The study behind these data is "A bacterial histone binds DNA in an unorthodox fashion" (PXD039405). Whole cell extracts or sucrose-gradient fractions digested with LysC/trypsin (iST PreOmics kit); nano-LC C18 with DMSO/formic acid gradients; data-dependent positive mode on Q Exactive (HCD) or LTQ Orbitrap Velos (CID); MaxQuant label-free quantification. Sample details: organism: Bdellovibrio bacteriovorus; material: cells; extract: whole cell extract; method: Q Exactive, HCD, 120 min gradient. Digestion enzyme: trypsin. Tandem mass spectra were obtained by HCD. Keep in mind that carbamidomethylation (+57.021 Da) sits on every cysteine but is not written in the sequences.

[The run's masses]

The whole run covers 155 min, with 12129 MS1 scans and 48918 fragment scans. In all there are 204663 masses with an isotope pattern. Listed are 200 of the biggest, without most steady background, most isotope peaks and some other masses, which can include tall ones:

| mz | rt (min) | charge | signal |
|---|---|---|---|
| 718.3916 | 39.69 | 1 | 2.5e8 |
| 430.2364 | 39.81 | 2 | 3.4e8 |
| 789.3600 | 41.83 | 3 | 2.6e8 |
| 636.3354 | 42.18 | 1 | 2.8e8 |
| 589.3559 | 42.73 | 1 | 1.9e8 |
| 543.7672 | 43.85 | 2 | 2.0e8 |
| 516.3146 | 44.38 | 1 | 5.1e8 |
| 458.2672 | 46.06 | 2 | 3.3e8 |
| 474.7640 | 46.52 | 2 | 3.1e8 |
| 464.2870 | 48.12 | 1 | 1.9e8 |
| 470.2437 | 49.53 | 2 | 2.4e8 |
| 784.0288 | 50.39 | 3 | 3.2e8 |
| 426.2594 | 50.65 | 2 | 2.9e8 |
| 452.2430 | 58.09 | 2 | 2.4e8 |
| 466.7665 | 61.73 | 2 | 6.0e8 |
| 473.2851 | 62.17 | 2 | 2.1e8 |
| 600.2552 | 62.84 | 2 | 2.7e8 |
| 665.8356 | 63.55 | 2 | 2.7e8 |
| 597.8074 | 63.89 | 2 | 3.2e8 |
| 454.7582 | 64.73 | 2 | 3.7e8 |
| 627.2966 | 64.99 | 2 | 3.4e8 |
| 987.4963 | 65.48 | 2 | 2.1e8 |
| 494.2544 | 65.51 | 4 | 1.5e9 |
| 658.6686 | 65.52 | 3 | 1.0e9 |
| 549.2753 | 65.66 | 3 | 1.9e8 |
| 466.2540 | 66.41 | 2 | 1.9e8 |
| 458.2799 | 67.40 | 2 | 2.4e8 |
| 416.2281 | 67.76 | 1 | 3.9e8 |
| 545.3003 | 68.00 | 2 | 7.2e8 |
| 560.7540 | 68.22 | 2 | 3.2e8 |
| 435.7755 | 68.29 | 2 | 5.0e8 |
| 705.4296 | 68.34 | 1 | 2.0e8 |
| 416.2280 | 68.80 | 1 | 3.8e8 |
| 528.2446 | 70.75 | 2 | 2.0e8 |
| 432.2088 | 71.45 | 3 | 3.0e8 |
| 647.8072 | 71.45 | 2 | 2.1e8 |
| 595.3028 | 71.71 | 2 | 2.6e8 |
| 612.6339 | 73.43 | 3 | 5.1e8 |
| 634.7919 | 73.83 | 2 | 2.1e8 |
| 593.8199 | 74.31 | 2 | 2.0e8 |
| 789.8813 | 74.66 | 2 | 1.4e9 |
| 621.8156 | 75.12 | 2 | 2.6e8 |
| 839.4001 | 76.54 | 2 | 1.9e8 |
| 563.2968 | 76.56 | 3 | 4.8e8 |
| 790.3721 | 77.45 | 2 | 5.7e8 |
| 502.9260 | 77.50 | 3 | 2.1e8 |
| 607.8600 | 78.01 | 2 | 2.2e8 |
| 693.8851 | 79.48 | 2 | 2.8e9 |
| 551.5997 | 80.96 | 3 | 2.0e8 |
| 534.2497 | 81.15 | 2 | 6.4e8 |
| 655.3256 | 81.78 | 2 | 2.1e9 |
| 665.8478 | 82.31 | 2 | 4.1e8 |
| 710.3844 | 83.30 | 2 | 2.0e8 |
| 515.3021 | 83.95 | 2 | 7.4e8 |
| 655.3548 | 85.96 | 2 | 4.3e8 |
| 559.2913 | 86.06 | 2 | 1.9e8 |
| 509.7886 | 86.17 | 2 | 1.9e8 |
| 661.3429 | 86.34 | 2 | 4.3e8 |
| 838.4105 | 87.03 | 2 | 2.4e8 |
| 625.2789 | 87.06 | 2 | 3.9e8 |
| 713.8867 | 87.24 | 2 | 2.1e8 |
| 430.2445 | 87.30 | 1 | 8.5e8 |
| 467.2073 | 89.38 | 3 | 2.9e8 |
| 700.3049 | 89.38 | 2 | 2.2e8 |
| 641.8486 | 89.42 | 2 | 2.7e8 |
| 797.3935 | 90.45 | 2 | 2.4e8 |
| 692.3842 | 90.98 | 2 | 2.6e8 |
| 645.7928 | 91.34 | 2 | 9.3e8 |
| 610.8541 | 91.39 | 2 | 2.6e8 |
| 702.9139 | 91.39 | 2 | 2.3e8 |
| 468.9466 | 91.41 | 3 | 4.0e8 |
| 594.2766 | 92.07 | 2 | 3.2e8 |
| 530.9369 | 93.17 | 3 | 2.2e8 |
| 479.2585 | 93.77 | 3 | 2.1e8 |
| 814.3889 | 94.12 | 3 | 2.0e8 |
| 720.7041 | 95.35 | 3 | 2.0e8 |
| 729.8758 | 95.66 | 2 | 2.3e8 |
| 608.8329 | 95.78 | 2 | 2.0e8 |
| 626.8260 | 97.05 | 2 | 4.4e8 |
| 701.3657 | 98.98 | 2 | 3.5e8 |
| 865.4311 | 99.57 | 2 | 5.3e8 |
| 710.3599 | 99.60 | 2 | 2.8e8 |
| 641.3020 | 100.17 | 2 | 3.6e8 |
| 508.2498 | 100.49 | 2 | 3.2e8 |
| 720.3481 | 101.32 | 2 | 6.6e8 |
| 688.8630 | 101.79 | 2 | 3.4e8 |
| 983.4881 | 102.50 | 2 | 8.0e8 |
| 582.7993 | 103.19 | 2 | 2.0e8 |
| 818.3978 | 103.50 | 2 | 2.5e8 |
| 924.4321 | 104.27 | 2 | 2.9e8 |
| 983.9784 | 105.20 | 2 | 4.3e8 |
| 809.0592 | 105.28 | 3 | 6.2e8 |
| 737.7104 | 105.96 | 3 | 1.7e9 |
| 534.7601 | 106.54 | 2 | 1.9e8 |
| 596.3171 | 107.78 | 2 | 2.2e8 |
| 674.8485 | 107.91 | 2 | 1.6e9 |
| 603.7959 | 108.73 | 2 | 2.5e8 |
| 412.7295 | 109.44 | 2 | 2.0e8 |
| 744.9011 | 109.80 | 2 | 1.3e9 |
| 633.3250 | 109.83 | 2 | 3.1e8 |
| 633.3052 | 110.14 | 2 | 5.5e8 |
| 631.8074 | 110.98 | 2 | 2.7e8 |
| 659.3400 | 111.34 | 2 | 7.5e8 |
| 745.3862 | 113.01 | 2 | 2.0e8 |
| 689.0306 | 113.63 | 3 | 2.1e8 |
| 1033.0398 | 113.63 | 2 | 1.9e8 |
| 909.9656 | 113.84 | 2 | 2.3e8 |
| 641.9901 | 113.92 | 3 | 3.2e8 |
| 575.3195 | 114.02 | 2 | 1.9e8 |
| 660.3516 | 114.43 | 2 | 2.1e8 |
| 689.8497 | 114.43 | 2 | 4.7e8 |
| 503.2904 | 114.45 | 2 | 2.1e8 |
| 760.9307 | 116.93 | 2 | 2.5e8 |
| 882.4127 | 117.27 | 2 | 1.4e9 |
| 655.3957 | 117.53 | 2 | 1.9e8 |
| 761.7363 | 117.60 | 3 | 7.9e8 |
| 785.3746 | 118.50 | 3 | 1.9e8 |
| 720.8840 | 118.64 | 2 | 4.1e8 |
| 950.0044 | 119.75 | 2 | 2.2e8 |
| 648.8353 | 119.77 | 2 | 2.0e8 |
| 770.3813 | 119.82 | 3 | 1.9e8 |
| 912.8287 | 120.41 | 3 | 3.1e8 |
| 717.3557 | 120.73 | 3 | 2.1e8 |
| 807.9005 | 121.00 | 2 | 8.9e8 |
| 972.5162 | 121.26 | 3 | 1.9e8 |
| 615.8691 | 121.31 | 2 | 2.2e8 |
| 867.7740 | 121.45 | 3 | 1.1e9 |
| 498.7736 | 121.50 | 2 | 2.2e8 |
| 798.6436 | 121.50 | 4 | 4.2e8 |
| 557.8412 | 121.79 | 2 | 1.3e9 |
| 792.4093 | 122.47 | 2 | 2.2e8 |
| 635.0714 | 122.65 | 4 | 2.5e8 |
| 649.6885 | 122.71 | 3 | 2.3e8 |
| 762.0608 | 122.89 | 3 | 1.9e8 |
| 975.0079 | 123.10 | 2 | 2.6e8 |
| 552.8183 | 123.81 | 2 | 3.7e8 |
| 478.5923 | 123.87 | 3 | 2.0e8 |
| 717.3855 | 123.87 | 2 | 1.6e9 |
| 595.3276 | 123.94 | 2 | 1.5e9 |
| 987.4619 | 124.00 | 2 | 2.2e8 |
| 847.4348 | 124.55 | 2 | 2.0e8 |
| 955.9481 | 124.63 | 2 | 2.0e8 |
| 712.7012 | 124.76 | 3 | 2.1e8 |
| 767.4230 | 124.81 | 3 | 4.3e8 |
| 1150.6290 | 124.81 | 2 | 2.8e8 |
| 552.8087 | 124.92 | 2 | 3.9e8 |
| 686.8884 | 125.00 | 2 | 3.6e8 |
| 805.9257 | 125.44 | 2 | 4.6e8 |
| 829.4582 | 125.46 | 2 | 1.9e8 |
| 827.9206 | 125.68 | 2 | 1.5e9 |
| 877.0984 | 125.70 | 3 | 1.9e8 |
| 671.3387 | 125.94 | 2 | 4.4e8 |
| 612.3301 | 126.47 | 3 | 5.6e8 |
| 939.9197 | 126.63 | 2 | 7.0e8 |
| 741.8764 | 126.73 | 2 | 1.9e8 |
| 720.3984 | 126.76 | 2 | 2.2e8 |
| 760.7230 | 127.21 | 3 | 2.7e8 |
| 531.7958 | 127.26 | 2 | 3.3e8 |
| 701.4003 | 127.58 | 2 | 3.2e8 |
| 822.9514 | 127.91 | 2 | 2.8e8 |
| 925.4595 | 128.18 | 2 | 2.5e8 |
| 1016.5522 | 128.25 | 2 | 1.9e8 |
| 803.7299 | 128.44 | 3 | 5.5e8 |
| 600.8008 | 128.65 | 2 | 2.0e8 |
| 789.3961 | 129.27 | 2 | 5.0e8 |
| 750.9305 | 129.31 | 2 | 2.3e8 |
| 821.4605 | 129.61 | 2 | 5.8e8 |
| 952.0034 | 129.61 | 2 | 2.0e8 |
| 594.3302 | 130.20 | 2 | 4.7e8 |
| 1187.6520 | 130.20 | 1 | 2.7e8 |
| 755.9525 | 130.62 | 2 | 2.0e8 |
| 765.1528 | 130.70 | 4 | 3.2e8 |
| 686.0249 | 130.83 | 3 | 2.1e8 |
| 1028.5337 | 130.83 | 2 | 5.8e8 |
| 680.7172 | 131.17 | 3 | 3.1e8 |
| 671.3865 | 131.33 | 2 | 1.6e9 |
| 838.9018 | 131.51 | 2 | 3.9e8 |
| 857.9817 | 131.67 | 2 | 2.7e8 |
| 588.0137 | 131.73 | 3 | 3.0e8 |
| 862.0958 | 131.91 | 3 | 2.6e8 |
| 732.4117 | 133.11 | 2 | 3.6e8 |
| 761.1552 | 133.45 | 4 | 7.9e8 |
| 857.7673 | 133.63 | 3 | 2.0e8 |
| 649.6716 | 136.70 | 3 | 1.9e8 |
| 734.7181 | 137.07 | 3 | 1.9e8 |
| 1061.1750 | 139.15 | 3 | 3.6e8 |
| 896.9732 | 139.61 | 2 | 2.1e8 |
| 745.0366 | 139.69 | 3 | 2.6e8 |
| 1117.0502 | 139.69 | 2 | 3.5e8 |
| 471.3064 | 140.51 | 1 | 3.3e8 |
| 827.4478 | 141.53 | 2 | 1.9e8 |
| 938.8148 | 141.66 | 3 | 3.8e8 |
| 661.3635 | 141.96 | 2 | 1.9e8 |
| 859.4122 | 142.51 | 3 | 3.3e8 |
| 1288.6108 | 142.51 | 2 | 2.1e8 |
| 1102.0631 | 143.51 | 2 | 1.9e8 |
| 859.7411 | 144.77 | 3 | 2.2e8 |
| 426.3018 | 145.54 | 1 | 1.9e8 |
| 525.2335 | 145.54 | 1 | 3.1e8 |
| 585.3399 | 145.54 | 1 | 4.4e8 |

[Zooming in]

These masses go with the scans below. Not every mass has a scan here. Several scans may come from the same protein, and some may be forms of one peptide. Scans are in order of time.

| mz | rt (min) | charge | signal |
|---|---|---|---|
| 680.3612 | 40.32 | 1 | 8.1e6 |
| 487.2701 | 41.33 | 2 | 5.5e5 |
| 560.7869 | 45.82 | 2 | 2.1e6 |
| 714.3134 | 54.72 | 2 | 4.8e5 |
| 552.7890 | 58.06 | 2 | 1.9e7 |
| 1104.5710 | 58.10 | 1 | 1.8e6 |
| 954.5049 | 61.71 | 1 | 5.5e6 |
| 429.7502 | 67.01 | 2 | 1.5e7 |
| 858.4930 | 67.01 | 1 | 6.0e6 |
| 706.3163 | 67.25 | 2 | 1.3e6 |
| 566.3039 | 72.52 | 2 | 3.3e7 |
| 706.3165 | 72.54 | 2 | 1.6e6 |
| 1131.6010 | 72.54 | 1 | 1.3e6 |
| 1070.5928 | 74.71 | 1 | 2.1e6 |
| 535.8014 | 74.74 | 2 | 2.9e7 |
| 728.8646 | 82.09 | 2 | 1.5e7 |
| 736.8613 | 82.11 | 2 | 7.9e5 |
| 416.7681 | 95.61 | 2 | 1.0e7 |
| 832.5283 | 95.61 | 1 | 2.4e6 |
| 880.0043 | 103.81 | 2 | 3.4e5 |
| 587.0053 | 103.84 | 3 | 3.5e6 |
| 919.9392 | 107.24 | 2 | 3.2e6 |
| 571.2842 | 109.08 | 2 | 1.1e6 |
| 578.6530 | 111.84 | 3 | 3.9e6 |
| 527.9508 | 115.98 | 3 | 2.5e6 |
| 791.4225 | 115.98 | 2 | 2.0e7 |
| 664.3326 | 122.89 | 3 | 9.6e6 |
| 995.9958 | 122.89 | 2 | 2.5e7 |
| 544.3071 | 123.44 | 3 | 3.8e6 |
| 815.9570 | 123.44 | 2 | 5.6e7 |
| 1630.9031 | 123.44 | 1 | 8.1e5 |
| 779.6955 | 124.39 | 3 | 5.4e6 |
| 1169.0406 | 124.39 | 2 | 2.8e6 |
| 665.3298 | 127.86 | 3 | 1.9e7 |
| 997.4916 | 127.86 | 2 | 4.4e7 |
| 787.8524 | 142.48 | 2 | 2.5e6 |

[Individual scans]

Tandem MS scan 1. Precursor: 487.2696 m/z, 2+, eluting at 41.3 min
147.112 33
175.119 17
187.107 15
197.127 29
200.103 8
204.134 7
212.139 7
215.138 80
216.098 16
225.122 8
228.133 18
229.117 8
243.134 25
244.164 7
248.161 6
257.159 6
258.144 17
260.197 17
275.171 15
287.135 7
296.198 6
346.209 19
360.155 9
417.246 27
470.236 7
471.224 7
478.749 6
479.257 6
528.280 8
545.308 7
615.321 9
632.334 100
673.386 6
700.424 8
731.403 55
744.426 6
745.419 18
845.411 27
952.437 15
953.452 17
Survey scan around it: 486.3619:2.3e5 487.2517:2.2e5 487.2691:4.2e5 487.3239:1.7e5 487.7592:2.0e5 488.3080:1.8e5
Peak annotations:
  147.112 y1 +K
  275.171 y2 +Q
  346.209 y3 +A
  417.246 y4 +A
  545.308 y5 +Q
  632.334 y6 +S
  731.403 y7 +V
  243.134 b2 +EL
  257.159 y2-18
  258.144 y2-17
  528.280 y5-17
  225.122 b2-18
  215.138 a2
  187.107 int(VS)
  200.103 int(QA)
  216.098 int(SQ)
  287.135 int(SQA)
Proposed sequence: ELVSQAAQK
How sure: 99%

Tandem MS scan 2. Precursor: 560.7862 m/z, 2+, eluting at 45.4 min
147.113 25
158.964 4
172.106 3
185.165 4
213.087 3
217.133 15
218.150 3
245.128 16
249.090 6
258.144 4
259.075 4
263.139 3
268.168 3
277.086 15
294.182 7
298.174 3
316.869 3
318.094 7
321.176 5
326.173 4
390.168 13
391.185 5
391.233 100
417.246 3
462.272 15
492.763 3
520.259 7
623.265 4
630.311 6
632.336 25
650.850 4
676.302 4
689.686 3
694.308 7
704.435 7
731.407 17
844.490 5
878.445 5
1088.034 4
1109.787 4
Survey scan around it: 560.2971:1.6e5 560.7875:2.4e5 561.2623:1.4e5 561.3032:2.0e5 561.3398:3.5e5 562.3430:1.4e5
Relative to scan 1, the neutral mass is about 147.03 Da heavier. Shared peaks include scan 1's y1, y4, y6 and y7. Shifted by that mass: that scan's b2 to 390.168 (b3 here).
Peak annotations:
  147.113 y1 +K
  417.246 y4 +AAQ
  632.336 y6 +SQ
  731.407 y7 +V
  844.490 y8 +L
  277.086 b2 +M(ox)E
  390.168 b3 +L
  258.144 y2-17
  213.087 b2-64
  259.075 b2-18
  326.173 b3-64
  249.090 a2
Proposed sequence: M(ox)ELVSQAAQK
How sure: 99%

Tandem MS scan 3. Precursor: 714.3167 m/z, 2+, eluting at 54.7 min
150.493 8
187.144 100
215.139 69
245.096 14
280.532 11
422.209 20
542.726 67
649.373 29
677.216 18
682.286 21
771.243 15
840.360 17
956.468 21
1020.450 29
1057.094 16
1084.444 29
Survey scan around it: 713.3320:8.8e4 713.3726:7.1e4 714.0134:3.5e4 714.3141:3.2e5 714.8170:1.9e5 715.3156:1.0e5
Peak annotations:
  422.209 y3 +M(ox)QK
  682.286 y5 +EM
  840.360 y7 +SA
  1084.444 y9 +PM(ox)
  542.726 y9^2+
  215.139 b2 +TL
  1020.450 y9-64
  187.144 a2
  245.096 int(PM(ox))
Proposed sequence: TLEPM(ox)SAEMM(ox)QK
How sure: 70%
Alternatives: TLEPM(ox)SAEM(ox)MQK (prob. 20%)
Too few site-determining ions to place the modification firmly.

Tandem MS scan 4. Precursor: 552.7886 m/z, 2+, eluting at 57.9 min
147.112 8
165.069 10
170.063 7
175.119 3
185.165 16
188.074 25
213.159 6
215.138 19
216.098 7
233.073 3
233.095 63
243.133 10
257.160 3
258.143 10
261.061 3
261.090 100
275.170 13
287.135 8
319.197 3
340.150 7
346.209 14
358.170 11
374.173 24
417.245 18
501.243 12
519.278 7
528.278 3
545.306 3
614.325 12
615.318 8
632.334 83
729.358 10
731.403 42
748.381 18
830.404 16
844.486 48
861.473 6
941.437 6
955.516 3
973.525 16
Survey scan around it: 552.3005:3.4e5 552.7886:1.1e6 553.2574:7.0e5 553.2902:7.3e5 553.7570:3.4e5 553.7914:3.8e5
Compared with scan 2, the neutral mass is about 16.00 Da lighter. Recurring here: scan 2's y1, y4, y6, y7 and y8. Shifted by that mass: scan 2's b2 to 261.090, b3 to 374.173.
Peak annotations:
  147.112 y1 +K
  275.170 y2 +Q
  346.209 y3 +A
  417.245 y4 +A
  545.306 y5 +Q
  632.334 y6 +S
  731.403 y7 +V
  844.486 y8 +L
  973.525 y9 +E
  261.090 b2 +ME
  374.173 b3 +L
  830.404 b8
  257.160 y2-18
  258.143 y2-17
  528.278 y5-17
  614.325 y6-18
  955.516 y9-18
  941.437 b9-17
  233.095 a2
  185.165 int(LV-28)
  213.159 int(LV)
  215.138 int(EL-28)
  216.098 int(SQ)
  243.133 int(EL)
  287.135 int(SQA)
  358.170 int(SQAA)
Proposed sequence: MELVSQAAQK
How sure: 99%

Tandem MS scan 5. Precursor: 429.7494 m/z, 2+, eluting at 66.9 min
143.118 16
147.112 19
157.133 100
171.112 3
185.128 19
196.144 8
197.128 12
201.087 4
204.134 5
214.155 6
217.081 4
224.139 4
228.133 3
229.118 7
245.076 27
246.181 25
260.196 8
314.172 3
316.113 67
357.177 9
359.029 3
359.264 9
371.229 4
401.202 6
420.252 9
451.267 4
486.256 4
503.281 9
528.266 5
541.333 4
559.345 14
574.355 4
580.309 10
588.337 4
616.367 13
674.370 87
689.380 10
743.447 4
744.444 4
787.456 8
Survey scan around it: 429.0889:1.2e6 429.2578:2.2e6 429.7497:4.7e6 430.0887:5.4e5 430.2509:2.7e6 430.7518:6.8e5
Peak annotations:
  147.112 y1 +K
  246.181 y2 +V
  359.264 y3 +L
  559.345 y5 +EA
  674.370 y6 +D
  787.456 y7 +L
  185.128 b2 +AL
  541.333 y5-18
  157.133 a2
  201.087 int(EA)
  217.081 int(DE-28)
  229.118 int(LD)
  245.076 int(DE)
  314.172 int(EAL)
  316.113 int(DEA)
Proposed sequence: ALDEALVK
How sure: 99%

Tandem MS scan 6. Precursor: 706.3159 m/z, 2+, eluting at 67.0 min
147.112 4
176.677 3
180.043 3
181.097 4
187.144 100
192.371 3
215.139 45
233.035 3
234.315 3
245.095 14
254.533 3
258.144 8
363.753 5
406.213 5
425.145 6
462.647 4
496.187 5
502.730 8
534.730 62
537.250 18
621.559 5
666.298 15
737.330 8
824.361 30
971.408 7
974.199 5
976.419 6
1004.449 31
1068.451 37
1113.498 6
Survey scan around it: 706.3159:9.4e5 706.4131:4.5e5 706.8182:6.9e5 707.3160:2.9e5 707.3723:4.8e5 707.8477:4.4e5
Peak annotations:
  147.112 y1 +K
  406.213 y3 +MQ
  537.250 y4 +M
  666.298 y5 +E
  737.330 y6 +A
  824.361 y7 +S
  971.408 y8 +M(ox)
  1068.451 y9 +P
  534.730 y9^2+
  215.139 b2 +TL
  258.144 y2-17
  1004.449 y9-64
  502.730 y9-64^2+
  187.144 a2
  245.095 int(PM(ox))
Proposed sequence: TLEPM(ox)SAEMMQK
How sure: 99%

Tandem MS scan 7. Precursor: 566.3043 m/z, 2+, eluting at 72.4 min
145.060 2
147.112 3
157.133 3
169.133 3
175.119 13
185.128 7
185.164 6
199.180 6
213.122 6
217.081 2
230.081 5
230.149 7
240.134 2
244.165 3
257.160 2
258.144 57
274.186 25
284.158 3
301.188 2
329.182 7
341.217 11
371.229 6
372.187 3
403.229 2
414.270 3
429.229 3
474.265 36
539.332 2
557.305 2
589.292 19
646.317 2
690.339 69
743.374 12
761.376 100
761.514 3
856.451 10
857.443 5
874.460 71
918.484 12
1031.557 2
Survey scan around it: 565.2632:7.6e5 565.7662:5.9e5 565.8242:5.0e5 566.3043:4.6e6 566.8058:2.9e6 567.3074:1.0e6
Peak annotations:
  175.119 y1 +R
  274.186 y2 +V
  403.229 y3 +E
  474.265 y4 +A
  589.292 y5 +D
  690.339 y6 +T
  761.376 y7 +A
  874.460 y8 +L
  145.060 b2 +SG
  258.144 b3 +I
  371.229 b4 +L
  257.160 y2-17
  372.187 y7-18^2+
  856.451 y8-18
  240.134 b3-18
  230.149 a3
  157.133 int(LA-28)
  185.128 int(LA)
  217.081 int(TD)
Proposed sequence: SGILATDAEVR
How sure: 99%

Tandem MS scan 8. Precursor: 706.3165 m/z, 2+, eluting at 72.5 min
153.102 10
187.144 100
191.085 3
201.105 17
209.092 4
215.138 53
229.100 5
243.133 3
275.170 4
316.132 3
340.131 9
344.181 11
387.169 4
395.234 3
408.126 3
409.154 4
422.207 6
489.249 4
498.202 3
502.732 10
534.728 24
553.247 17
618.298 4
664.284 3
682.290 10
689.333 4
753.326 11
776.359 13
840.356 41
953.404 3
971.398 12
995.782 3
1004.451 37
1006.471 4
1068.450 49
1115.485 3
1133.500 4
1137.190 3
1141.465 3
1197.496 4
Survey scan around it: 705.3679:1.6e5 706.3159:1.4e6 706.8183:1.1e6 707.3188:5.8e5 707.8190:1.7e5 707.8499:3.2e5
Same precursor as scan 6, but 6 min later. A modification may sit on another residue here, which would move the fragments between the two sites. Shared peaks include that scan's b2, y8, y9 and y9^2+.
Peak annotations:
  275.170 y2 +QK
  422.207 y3 +M(ox)
  553.247 y4 +M
  682.290 y5 +E
  753.326 y6 +A
  840.356 y7 +S
  971.398 y8 +M
  1068.450 y9 +P
  534.728 y9^2+
  1197.496 y10 +E
  215.138 b2 +TL
  344.181 b3 +E
  489.249 y4-64
  664.284 y5-18
  776.359 y7-64
  1004.451 y9-64
  502.732 y9-64^2+
  1133.500 y10-64
  187.144 a2
  201.105 int(PM-28)
  229.100 int(PM)
  243.133 int(LE)
  316.132 int(PMS)
  387.169 int(PMSA)
  408.126 int(EMM(ox))
Proposed sequence: TLEPMSAEMM(ox)QK
How sure: 95%

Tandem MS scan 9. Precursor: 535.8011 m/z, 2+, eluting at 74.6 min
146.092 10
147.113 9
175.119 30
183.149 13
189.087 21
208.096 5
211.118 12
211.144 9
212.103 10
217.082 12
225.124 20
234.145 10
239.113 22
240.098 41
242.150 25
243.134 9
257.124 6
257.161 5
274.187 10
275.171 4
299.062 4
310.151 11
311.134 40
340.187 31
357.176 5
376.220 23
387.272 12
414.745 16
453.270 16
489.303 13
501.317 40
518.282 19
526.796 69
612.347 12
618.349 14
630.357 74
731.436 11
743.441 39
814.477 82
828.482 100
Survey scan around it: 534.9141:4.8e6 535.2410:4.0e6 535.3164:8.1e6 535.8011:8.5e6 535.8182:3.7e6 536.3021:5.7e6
Peak annotations:
  175.119 y1 +R
  274.187 y2 +V
  387.272 y3 +L
  501.317 y4 +N
  630.357 y5 +E
  743.441 y6 +L
  814.477 y7 +A
  257.124 b2 +QQ
  257.161 y2-17
  612.347 y5-18
  239.113 b2-18
  240.098 b2-17
  310.151 b3-18
  311.134 b3-17
  526.796 precursor-18^2+
  225.124 int(LE-18)
  243.134 int(LE)
  357.176 int(LEN)
Proposed sequence: QQALENLVR
How sure: 99%

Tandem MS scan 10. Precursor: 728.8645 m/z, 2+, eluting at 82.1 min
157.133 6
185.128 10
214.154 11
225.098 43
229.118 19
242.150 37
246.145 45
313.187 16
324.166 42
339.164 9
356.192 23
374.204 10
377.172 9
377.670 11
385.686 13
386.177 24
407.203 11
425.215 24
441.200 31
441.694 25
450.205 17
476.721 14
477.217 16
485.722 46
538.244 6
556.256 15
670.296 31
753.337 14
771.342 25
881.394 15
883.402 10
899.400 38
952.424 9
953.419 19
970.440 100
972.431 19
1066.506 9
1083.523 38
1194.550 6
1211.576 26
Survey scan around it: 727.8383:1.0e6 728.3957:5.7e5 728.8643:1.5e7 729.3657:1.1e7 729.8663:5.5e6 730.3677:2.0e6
Peak annotations:
  246.145 y2 +LN
  374.204 y3 +Q
  225.098 b2 +SH
  324.166 b3 +V
  425.215 b4 +T
  556.256 b5 +M
  670.296 b6 +N
  771.342 b7 +T
  386.177 b7^2+
  899.400 b8 +Q
  450.205 b8^2+
  970.440 b9 +A
  485.722 b9^2+
  1083.523 b10 +L
  1211.576 b11 +Q
  229.118 y2-17
  356.192 y3-18
  407.203 b4-18
  538.244 b5-18
  753.337 b7-18
  377.172 b7-18^2+
  881.394 b8-18
  441.200 b8-18^2+
  441.694 b8-17^2+
  952.424 b9-18
  953.419 b9-17
  476.721 b9-18^2+
  477.217 b9-17^2+
  1066.506 b10-17
  1194.550 b11-17
  157.133 int(AL-28)
  185.128 int(AL)
  214.154 int(LQ-28)
  242.150 int(LQ)
  313.187 int(QAL)
Proposed sequence: SHVTMNTQALQLN
How sure: 99%

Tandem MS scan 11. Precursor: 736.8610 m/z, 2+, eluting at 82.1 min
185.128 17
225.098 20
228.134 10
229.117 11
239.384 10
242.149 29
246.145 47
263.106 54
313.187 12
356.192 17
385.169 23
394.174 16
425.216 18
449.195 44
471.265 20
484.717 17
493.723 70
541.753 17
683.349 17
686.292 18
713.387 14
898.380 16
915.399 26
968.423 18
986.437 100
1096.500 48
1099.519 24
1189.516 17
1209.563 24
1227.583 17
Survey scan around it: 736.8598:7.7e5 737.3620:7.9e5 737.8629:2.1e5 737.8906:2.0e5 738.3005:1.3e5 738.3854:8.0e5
Relative to scan 10, this peptide measures about 15.99 Da heavier. Shared peaks include scan 10's b2, b4 and y2. Moved by the same mass, divided by the ion's charge: that scan's b6 to 686.292, b7^2+ to 394.174, b8 to 915.399, b9 to 986.437, b9^2+ to 493.723.
Peak annotations:
  246.145 y2 +LN
  225.098 b2 +SH
  425.216 b4 +VT
  686.292 b6 +M(ox)N
  394.174 b7^2+ +T
  915.399 b8 +Q
  986.437 b9 +A
  493.723 b9^2+
  1099.519 b10 +L
  1227.583 b11 +Q
  228.134 y2-18
  229.117 y2-17
  356.192 y3-18
  385.169 b7-18^2+
  898.380 b8-17
  449.195 b8-18^2+
  968.423 b9-18
  484.717 b9-18^2+
  541.753 b10-17^2+
  1209.563 b11-18
  185.128 int(AL)
  242.149 int(LQ)
  313.187 int(QAL)
Proposed sequence: SHVTM(ox)NTQALQLN
How sure: 99%

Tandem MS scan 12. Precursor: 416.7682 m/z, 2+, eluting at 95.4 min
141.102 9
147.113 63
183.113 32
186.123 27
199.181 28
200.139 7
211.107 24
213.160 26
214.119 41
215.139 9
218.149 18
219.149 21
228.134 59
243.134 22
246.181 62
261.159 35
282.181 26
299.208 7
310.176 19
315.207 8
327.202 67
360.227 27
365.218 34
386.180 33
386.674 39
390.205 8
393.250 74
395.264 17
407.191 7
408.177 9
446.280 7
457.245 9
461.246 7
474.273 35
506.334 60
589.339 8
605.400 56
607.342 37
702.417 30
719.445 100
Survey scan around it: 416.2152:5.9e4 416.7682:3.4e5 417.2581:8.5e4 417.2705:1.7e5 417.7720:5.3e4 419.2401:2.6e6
Peak annotations:
  147.113 y1 +K
  246.181 y2 +V
  393.250 y3 +F
  506.334 y4 +L
  605.400 y5 +V
  719.445 y6 +N
  360.227 y6^2+
  228.134 b2 +IN
  327.202 b3 +V
  702.417 y6-17
  211.107 b2-17
  310.176 b3-17
  200.139 a2
  299.208 a3
  186.123 int(NV-28)
  213.160 int(VL)
  214.119 int(NV)
  261.159 int(LF)
  474.273 int(NVLF)
Proposed sequence: INVLFVK
How sure: 99%

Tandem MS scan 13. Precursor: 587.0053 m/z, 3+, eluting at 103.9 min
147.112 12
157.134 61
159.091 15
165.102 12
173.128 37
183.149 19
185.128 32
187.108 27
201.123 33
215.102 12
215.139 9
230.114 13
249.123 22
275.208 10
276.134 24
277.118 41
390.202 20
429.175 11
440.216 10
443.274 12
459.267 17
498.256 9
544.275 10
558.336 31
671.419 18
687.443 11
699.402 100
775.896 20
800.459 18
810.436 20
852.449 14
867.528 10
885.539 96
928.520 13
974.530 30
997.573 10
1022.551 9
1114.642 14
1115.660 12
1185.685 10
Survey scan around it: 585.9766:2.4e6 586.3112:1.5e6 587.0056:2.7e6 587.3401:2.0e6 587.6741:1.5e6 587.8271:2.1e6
Peak annotations:
  147.112 y1 +K
  275.208 y2 +K
  687.443 y6
  885.539 y8 +PT
  443.274 y8^2+
  1114.642 y10 +TQ
  1185.685 y11 +A
  185.128 b2 +AL
  867.528 y8-18
  157.134 a2
  390.202 int(LFE)
  498.256 int(PTAVE)
Proposed sequence: ALFELATQPTAVELKK
How sure: 90%

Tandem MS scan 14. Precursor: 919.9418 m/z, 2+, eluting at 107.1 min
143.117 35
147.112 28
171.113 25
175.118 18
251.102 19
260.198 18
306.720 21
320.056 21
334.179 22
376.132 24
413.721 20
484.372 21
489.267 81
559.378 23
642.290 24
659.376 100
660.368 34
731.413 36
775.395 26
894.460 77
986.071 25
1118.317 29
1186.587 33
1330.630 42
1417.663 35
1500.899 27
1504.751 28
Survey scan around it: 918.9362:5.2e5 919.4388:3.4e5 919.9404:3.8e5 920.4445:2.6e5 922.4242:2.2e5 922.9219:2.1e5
Peak annotations: no ion series assigned
Proposed sequence: unidentified

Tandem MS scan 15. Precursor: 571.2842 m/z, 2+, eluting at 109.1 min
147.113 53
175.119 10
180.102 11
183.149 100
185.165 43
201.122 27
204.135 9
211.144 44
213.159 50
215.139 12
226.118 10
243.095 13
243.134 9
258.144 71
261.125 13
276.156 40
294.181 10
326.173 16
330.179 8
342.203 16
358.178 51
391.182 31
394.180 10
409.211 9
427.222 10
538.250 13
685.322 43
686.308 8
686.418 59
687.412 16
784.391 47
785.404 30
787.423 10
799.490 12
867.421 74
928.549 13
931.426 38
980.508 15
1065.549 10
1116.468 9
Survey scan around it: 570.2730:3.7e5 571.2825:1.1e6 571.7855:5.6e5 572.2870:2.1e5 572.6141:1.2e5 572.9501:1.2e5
Peak annotations: no ion series assigned
Proposed sequence: unassigned

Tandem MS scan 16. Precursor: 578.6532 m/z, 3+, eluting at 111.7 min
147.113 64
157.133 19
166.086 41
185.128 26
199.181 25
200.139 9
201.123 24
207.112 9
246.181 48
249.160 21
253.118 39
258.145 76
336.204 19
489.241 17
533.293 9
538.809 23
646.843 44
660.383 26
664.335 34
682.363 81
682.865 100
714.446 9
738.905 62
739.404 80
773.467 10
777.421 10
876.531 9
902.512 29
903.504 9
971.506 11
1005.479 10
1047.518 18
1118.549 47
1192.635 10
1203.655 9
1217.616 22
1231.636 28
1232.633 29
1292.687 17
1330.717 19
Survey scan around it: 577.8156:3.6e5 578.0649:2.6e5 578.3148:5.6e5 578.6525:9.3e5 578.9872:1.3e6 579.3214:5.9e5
Against scan 7, this peptide measures about 602.34 Da heavier. The peaks in common include scan 7's b3. Shifted by that mass: that scan's y2 to 876.531 (y7 here), y6 to 1292.687 (y11 here).
Peak annotations:
  147.113 y1 +K
  246.181 y2 +V
  876.531 y7
  538.809 y9^2+ +AE
  1292.687 y11 +TD
  646.843 y11^2+
  682.363 y12^2+ +A
  738.905 y13^2+ +L
  258.145 b3 +SGI
  682.865 y12^2+ isotope
  739.404 y13^2+ isotope
Proposed sequence: SGILATDAEVRDFIVK
How sure: 90%

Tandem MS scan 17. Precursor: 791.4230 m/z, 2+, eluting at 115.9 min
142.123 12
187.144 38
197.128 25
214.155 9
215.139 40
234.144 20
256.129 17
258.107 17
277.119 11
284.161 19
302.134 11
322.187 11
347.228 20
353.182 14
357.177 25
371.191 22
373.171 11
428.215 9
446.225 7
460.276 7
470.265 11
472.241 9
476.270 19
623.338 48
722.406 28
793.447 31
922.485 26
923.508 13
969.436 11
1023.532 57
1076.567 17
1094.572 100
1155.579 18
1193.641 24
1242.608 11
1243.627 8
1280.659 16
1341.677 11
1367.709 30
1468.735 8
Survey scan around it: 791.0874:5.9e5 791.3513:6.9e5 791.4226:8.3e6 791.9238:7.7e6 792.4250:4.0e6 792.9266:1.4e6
Peak annotations:
  234.144 y2 +SK
  347.228 y3 +L
  476.270 y4 +E
  623.338 y5 +F
  722.406 y6 +V
  793.447 y7 +A
  922.485 y8 +E
  1023.532 y9 +T
  1094.572 y10 +A
  1193.641 y11 +V
  1280.659 y12 +S
  1367.709 y13 +S
  1468.735 y14 +T
  215.139 b2 +IT
  1076.567 y10-18
  197.128 b2-18
  284.161 b3-18
  371.191 b4-18
  470.265 b5-18
  187.144 a2
  277.119 int(FE)
  302.134 int(ATE)
  373.171 int(ATEA)
Proposed sequence: ITSSVATEAVFELSK
How sure: 99%

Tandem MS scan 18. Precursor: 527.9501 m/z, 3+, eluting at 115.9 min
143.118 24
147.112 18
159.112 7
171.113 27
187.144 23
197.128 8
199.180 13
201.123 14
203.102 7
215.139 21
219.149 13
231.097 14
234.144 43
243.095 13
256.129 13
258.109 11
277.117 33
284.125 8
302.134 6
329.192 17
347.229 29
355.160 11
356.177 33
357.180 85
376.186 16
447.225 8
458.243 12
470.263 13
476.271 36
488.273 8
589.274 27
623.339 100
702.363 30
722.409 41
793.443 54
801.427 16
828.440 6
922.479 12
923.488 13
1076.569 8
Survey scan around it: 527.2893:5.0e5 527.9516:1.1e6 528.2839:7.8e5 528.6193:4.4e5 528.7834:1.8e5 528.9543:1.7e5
Same neutral mass as scan 17, in a different charge state and at about the same time. Recurring here: that scan's b2, y2, y3, y4, y5, y6, y7 and y8.
Peak annotations:
  147.112 y1 +K
  234.144 y2 +S
  347.229 y3 +L
  476.271 y4 +E
  623.339 y5 +F
  722.409 y6 +V
  793.443 y7 +A
  922.479 y8 +E
  215.139 b2 +IT
  488.273 b5 +SSV
  1076.569 y10-18
  197.128 b2-18
  470.263 b5-18
  187.144 a2
  143.118 int(VA-28)
  171.113 int(VA)
  201.123 int(LS)
  203.102 int(TE-28)
  231.097 int(TE)
  277.117 int(FE)
  284.125 int(ATE-18)
  302.134 int(ATE)
  376.186 int(VFE)
  447.225 int(EAVF)
  923.488 y8 isotope
Proposed sequence: ITSSVATEAVFELSK
How sure: 99%
Probable co-eluting peptide: QIVSPEQVLMEGPR [z=3] - y3 329.192, y5 589.274, y6 702.363, y7 801.427

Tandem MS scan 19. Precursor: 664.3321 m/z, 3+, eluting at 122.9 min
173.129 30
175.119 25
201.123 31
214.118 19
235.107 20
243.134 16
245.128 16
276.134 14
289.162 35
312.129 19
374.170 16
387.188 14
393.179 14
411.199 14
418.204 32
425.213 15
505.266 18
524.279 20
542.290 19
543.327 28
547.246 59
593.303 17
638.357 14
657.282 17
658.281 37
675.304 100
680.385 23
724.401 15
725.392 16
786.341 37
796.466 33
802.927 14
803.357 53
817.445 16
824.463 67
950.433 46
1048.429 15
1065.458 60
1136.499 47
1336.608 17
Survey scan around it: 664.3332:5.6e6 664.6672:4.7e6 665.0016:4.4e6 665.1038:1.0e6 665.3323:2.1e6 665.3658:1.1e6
Peak annotations:
  175.119 y1 +R
  289.162 y2 +N
  418.204 y3 +E
  547.246 y4 +E
  675.304 y5 +Q
  803.357 y6 +Q
  950.433 y7 +F
  1065.458 y8 +D
  1136.499 y9 +A
  1336.608 y11 +SL
  214.118 b2 +VN
  542.290 b5 +NTL
  658.281 y5-17
  786.341 y6-17
  393.179 y6-18^2+
  1048.429 y8-17
  411.199 b4-18
  524.279 b5-18
  724.401 b7-18
  173.129 int(IS-28)
  201.123 int(IS)
  276.134 int(FQ)
  387.188 int(SLAD)
Proposed sequence: VNNTLISLADFQQEENR
How sure: 99%

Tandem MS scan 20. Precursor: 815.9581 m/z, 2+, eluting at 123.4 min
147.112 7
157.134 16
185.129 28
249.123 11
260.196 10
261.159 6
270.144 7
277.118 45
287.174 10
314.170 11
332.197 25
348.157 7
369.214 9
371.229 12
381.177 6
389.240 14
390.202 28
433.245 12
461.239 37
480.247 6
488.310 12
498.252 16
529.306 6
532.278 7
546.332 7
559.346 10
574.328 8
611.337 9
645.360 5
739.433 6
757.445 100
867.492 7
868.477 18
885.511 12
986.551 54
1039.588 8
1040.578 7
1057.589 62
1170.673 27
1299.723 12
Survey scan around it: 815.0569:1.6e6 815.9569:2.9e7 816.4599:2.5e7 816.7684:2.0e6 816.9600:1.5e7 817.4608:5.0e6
Relative to scan 13, the neutral mass is about 128.09 Da lighter. Recurring here: scan 13's b2 and y1. Moved by the same mass: scan 13's y6 to 559.346 (y5 here), y8 to 757.445 (y7 here), y10 to 986.551 (y9 here), y11 to 1057.589 (y10 here).
Peak annotations:
  147.112 y1 +K
  260.196 y2 +L
  389.240 y3 +E
  488.310 y4 +V
  559.346 y5 +A
  757.445 y7 +PT
  885.511 y8 +Q
  986.551 y9 +T
  1057.589 y10 +A
  1170.673 y11 +L
  1299.723 y12 +E
  185.129 b2 +AL
  332.197 b3 +F
  461.239 b4 +E
  574.328 b5 +L
  645.360 b6 +A
  371.229 y3-18
  739.433 y7-18
  867.492 y8-18
  868.477 y8-17
  1039.588 y10-18
  157.134 a2
  433.245 a4
  546.332 a5
  249.123 int(FE-28)
  261.159 int(LF)
  270.144 int(PTA)
  277.118 int(FE)
  314.170 int(ELA)
  369.214 int(PTAV)
  390.202 int(LFE)
  611.337 int(PTAVEL)
Proposed sequence: ALFELATQPTAVELK
How sure: 99%

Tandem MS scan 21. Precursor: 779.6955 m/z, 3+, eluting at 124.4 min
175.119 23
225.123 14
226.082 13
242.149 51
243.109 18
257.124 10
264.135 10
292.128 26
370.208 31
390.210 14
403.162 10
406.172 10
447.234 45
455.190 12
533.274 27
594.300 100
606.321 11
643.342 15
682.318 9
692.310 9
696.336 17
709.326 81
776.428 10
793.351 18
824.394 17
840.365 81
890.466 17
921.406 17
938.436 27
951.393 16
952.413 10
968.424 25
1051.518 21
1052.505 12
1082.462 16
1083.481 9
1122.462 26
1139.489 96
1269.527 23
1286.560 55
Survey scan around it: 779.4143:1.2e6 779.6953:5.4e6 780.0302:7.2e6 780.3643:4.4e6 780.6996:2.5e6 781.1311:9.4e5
Peak annotations:
  175.119 y1 +R
  390.210 y3 +SQ
  447.234 y4 +G
  594.300 y5 +F
  709.326 y6 +D
  840.365 y7 +M
  968.424 y8 +Q
  1082.462 y9 +N
  1139.489 y10 +G
  1286.560 y11 +F
  242.149 b2 +IQ
  370.208 b3 +Q
  533.274 b4 +Y
  696.336 b5 +Y
  824.394 b6 +Q
  938.436 b7 +N
  1051.518 b8 +L
  951.393 y8-17
  1122.462 y10-17
  1269.527 y11-17
  225.123 b2-17
  921.406 b7-17
  243.109 int(QN)
  257.124 int(QQ)
  264.135 int(QY-28)
  292.128 int(QY)
  406.172 int(YQN)
  455.190 int(QYY)
Proposed sequence: IQQYYQNLFGNQMDFGSQR
How sure: 99%

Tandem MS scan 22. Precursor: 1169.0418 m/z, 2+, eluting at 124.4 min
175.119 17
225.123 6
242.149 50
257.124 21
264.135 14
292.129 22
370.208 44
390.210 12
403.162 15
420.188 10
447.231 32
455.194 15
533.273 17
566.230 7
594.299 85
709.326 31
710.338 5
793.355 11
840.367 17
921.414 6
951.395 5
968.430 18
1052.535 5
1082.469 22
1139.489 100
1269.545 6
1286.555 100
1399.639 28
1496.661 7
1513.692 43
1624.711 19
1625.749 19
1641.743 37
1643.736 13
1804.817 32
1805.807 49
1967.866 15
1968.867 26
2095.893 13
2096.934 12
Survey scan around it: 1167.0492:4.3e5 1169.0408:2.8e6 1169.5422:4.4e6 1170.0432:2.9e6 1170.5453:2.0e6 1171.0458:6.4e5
Same neutral mass as scan 21, in a different charge state and at about the same time. Recurring here: that scan's y4, y5, y6, y7, y8, y9, y10 and y11.
Peak annotations:
  175.119 y1 +R
  390.210 y3 +SQ
  447.231 y4 +G
  594.299 y5 +F
  709.326 y6 +D
  840.367 y7 +M
  968.430 y8 +Q
  1082.469 y9 +N
  1139.489 y10 +G
  1286.555 y11 +F
  1399.639 y12 +L
  1513.692 y13 +N
  1641.743 y14 +Q
  1804.817 y15 +Y
  1967.866 y16 +Y
  242.149 b2 +IQ
  370.208 b3 +Q
  533.273 b4 +Y
  951.395 y8-17
  1496.661 y13-17
  1624.711 y14-17
  225.123 b2-17
  921.414 b7-17
  257.124 int(QQ)
  264.135 int(QY-28)
  292.129 int(QY)
  420.188 int(QQY)
  455.194 int(QYY)
  1805.807 y15 isotope
  1968.867 y16 isotope
Proposed sequence: IQQYYQNLFGNQMDFGSQR
How sure: 99%

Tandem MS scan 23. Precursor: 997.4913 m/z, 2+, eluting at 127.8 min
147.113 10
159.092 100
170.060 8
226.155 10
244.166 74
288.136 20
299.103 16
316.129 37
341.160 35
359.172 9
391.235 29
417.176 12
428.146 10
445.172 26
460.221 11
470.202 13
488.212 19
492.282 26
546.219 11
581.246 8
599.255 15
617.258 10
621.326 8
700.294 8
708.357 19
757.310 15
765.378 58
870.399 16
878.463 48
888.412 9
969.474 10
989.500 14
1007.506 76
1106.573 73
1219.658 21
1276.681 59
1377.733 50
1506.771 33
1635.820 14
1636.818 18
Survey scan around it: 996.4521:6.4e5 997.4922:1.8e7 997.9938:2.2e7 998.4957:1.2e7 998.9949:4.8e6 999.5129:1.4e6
Peak annotations:
  147.113 y1 +K
  244.166 y2 +P
  391.235 y3 +F
  492.282 y4 +T
  621.326 y5 +E
  708.357 y6 +S
  765.378 y7 +G
  878.463 y8 +L
  1007.506 y9 +E
  1106.573 y10 +V
  1219.658 y11 +L
  1276.681 y12 +G
  1377.733 y13 +T
  1506.771 y14 +E
  1635.820 y15 +E
  359.172 b3 +ATW
  488.212 b4 +E
  617.258 b5 +E
  888.412 b8 +TGL
  226.155 y2-18
  989.500 y9-18
  341.160 b3-18
  470.202 b4-18
  700.294 b6-18
  757.310 b7-18
  870.399 b8-18
  969.474 b9-18
  460.221 a4
  288.136 int(TW)
  316.129 int(WE)
  417.176 int(TWE)
  445.172 int(WEE)
  546.219 int(TWEE)
  159.092 immonium W
  1636.818 y15 isotope
Proposed sequence: ATWEETGLVELGSETFPK
How sure: 99%

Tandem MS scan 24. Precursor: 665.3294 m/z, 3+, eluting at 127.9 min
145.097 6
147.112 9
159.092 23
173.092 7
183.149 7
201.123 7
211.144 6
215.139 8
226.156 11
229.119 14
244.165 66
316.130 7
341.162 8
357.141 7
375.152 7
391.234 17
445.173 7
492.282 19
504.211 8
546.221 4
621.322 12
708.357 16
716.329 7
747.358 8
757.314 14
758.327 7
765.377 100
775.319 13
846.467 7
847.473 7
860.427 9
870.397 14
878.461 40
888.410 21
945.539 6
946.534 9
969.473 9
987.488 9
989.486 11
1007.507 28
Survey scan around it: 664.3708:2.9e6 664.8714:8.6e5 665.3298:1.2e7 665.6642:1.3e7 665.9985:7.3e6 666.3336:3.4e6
The same neutral mass as scan 23, in a different charge state and at about the same time. Shared peaks include scan 23's y2, y3, y4, y5, y6, y7, y8 and y9.
Peak annotations:
  147.112 y1 +K
  244.165 y2 +P
  391.234 y3 +F
  492.282 y4 +T
  621.322 y5 +E
  708.357 y6 +S
  765.377 y7 +G
  878.461 y8 +L
  1007.507 y9 +E
  173.092 b2 +AT
  775.319 b7
  888.410 b8 +L
  226.156 y2-18
  989.486 y9-18
  341.162 b3-18
  757.314 b7-18
  870.397 b8-18
  969.473 b9-18
  145.097 a2
  201.123 int(VE-28)
  229.119 int(VE)
  316.130 int(WE)
  375.152 int(GSET)
  445.173 int(WEE)
  546.221 int(TWEE)
  159.092 immonium W
Proposed sequence: ATWEETGLVELGSETFPK
How sure: 99%

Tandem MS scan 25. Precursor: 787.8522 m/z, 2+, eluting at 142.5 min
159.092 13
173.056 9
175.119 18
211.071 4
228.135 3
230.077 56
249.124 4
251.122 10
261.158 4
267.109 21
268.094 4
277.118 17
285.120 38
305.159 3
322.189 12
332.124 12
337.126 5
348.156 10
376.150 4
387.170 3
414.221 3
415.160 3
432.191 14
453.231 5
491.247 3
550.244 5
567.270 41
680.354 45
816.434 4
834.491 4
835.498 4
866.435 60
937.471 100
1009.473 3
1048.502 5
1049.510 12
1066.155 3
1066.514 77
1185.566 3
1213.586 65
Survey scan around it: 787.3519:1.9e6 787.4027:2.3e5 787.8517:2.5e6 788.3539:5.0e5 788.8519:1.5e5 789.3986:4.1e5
Peak annotations:
  175.119 y1 +R
  322.189 y2 +F
  453.231 y3 +M
  567.270 y4 +N
  680.354 y5 +I
  866.435 y6 +W
  937.471 y7 +A
  1066.514 y8 +E
  1213.586 y9 +F
  173.056 b2 +GD
  230.077 b3 +G
  305.159 y2-17
  550.244 y4-17
  1048.502 y8-18
  228.135 int(IN)
  249.124 int(FE-28)
  277.118 int(FE)
  348.156 int(FEA)
  159.092 immonium W
  1049.510 y8-18 isotope
Proposed sequence: GDGMFEAWINMFR via the M+1 peak
How sure: 99%

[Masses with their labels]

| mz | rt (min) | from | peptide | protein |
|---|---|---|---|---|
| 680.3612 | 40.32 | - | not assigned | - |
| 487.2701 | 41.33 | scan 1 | ELVSQAAQK | Uncharacterized protein (Q6MKE2) |
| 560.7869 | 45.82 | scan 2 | M(ox)ELVSQAAQK | Uncharacterized protein (Q6MKE2) |
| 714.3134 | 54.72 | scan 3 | TLEPM(ox)SAEMM(ox)QK (site uncertain) | Uncharacterized protein (Q6MKE2) |
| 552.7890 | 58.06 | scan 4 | MELVSQAAQK | Uncharacterized protein (Q6MKE2) |
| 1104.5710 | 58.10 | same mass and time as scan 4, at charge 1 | MELVSQAAQK | Uncharacterized protein (Q6MKE2) |
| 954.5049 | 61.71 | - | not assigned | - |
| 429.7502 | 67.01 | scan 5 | ALDEALVK | Uncharacterized protein (Q6MKE2) |
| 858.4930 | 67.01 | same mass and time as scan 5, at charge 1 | ALDEALVK | Uncharacterized protein (Q6MKE2) |
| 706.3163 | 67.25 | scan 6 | TLEPM(ox)SAEMMQK | Uncharacterized protein (Q6MKE2) |
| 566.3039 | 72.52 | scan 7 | SGILATDAEVR | Uncharacterized protein (Q6MKE2) |
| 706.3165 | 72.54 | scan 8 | TLEPMSAEMM(ox)QK | Uncharacterized protein (Q6MKE2) |
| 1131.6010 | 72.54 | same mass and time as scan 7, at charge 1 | SGILATDAEVR | Uncharacterized protein (Q6MKE2) |
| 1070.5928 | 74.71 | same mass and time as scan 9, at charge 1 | QQALENLVR | Uncharacterized protein (Q6MKE2) |
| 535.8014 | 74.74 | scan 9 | QQALENLVR | Uncharacterized protein (Q6MKE2) |
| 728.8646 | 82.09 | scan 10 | SHVTMNTQALQLN | Uncharacterized protein (Q6MKE2) |
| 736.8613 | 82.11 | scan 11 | SHVTM(ox)NTQALQLN | Uncharacterized protein (Q6MKE2) |
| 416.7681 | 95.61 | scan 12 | INVLFVK | Uncharacterized protein (Q6MKE2) |
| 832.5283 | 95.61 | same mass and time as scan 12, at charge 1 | INVLFVK | Uncharacterized protein (Q6MKE2) |
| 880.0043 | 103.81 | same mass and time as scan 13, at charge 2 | ALFELATQPTAVELKK | Uncharacterized protein (Q6MKE2) |
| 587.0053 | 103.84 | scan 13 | ALFELATQPTAVELKK | Uncharacterized protein (Q6MKE2) |
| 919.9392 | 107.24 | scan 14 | not assigned | - |
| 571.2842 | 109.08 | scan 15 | not assigned | - |
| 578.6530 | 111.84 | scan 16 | SGILATDAEVRDFIVK | Uncharacterized protein (Q6MKE2) |
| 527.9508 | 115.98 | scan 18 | ITSSVATEAVFELSK | Uncharacterized protein (Q6MKE2) |
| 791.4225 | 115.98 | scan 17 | ITSSVATEAVFELSK | Uncharacterized protein (Q6MKE2) |
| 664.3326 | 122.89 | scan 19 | VNNTLISLADFQQEENR | Uncharacterized protein (Q6MKE2) |
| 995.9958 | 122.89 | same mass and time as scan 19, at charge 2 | VNNTLISLADFQQEENR | Uncharacterized protein (Q6MKE2) |
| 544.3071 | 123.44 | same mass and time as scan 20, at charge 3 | ALFELATQPTAVELK | Uncharacterized protein (Q6MKE2) |
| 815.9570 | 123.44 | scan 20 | ALFELATQPTAVELK | Uncharacterized protein (Q6MKE2) |
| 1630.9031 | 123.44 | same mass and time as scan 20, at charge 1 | ALFELATQPTAVELK | Uncharacterized protein (Q6MKE2) |
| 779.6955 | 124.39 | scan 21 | IQQYYQNLFGNQMDFGSQR | Uncharacterized protein (Q6MKE2) |
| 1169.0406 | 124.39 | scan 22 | IQQYYQNLFGNQMDFGSQR | Uncharacterized protein (Q6MKE2) |
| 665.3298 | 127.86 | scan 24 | ATWEETGLVELGSETFPK | Uncharacterized protein (Q6MKE2) |
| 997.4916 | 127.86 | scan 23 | ATWEETGLVELGSETFPK | Uncharacterized protein (Q6MKE2) |
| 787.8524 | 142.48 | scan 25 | GDGMFEAWINMFR via the M+1 peak | Uncharacterized protein (Q6MKE2) |

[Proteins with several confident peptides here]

- Scans 1, 2, 3, 4, 5, 6, 7, 8, 9, 10, 11, 12, 13, 16, 17, 18, 19, 20, 21, 22, 23, 24 and 25: 16 peptides of Uncharacterized protein (Bd2456, Q6MKE2). These scans cover residues 50-85, 90-124, 169-184, 193-199, 220-227, 242-274, 304-315, 318-330 and 333-345 of its 345 residues.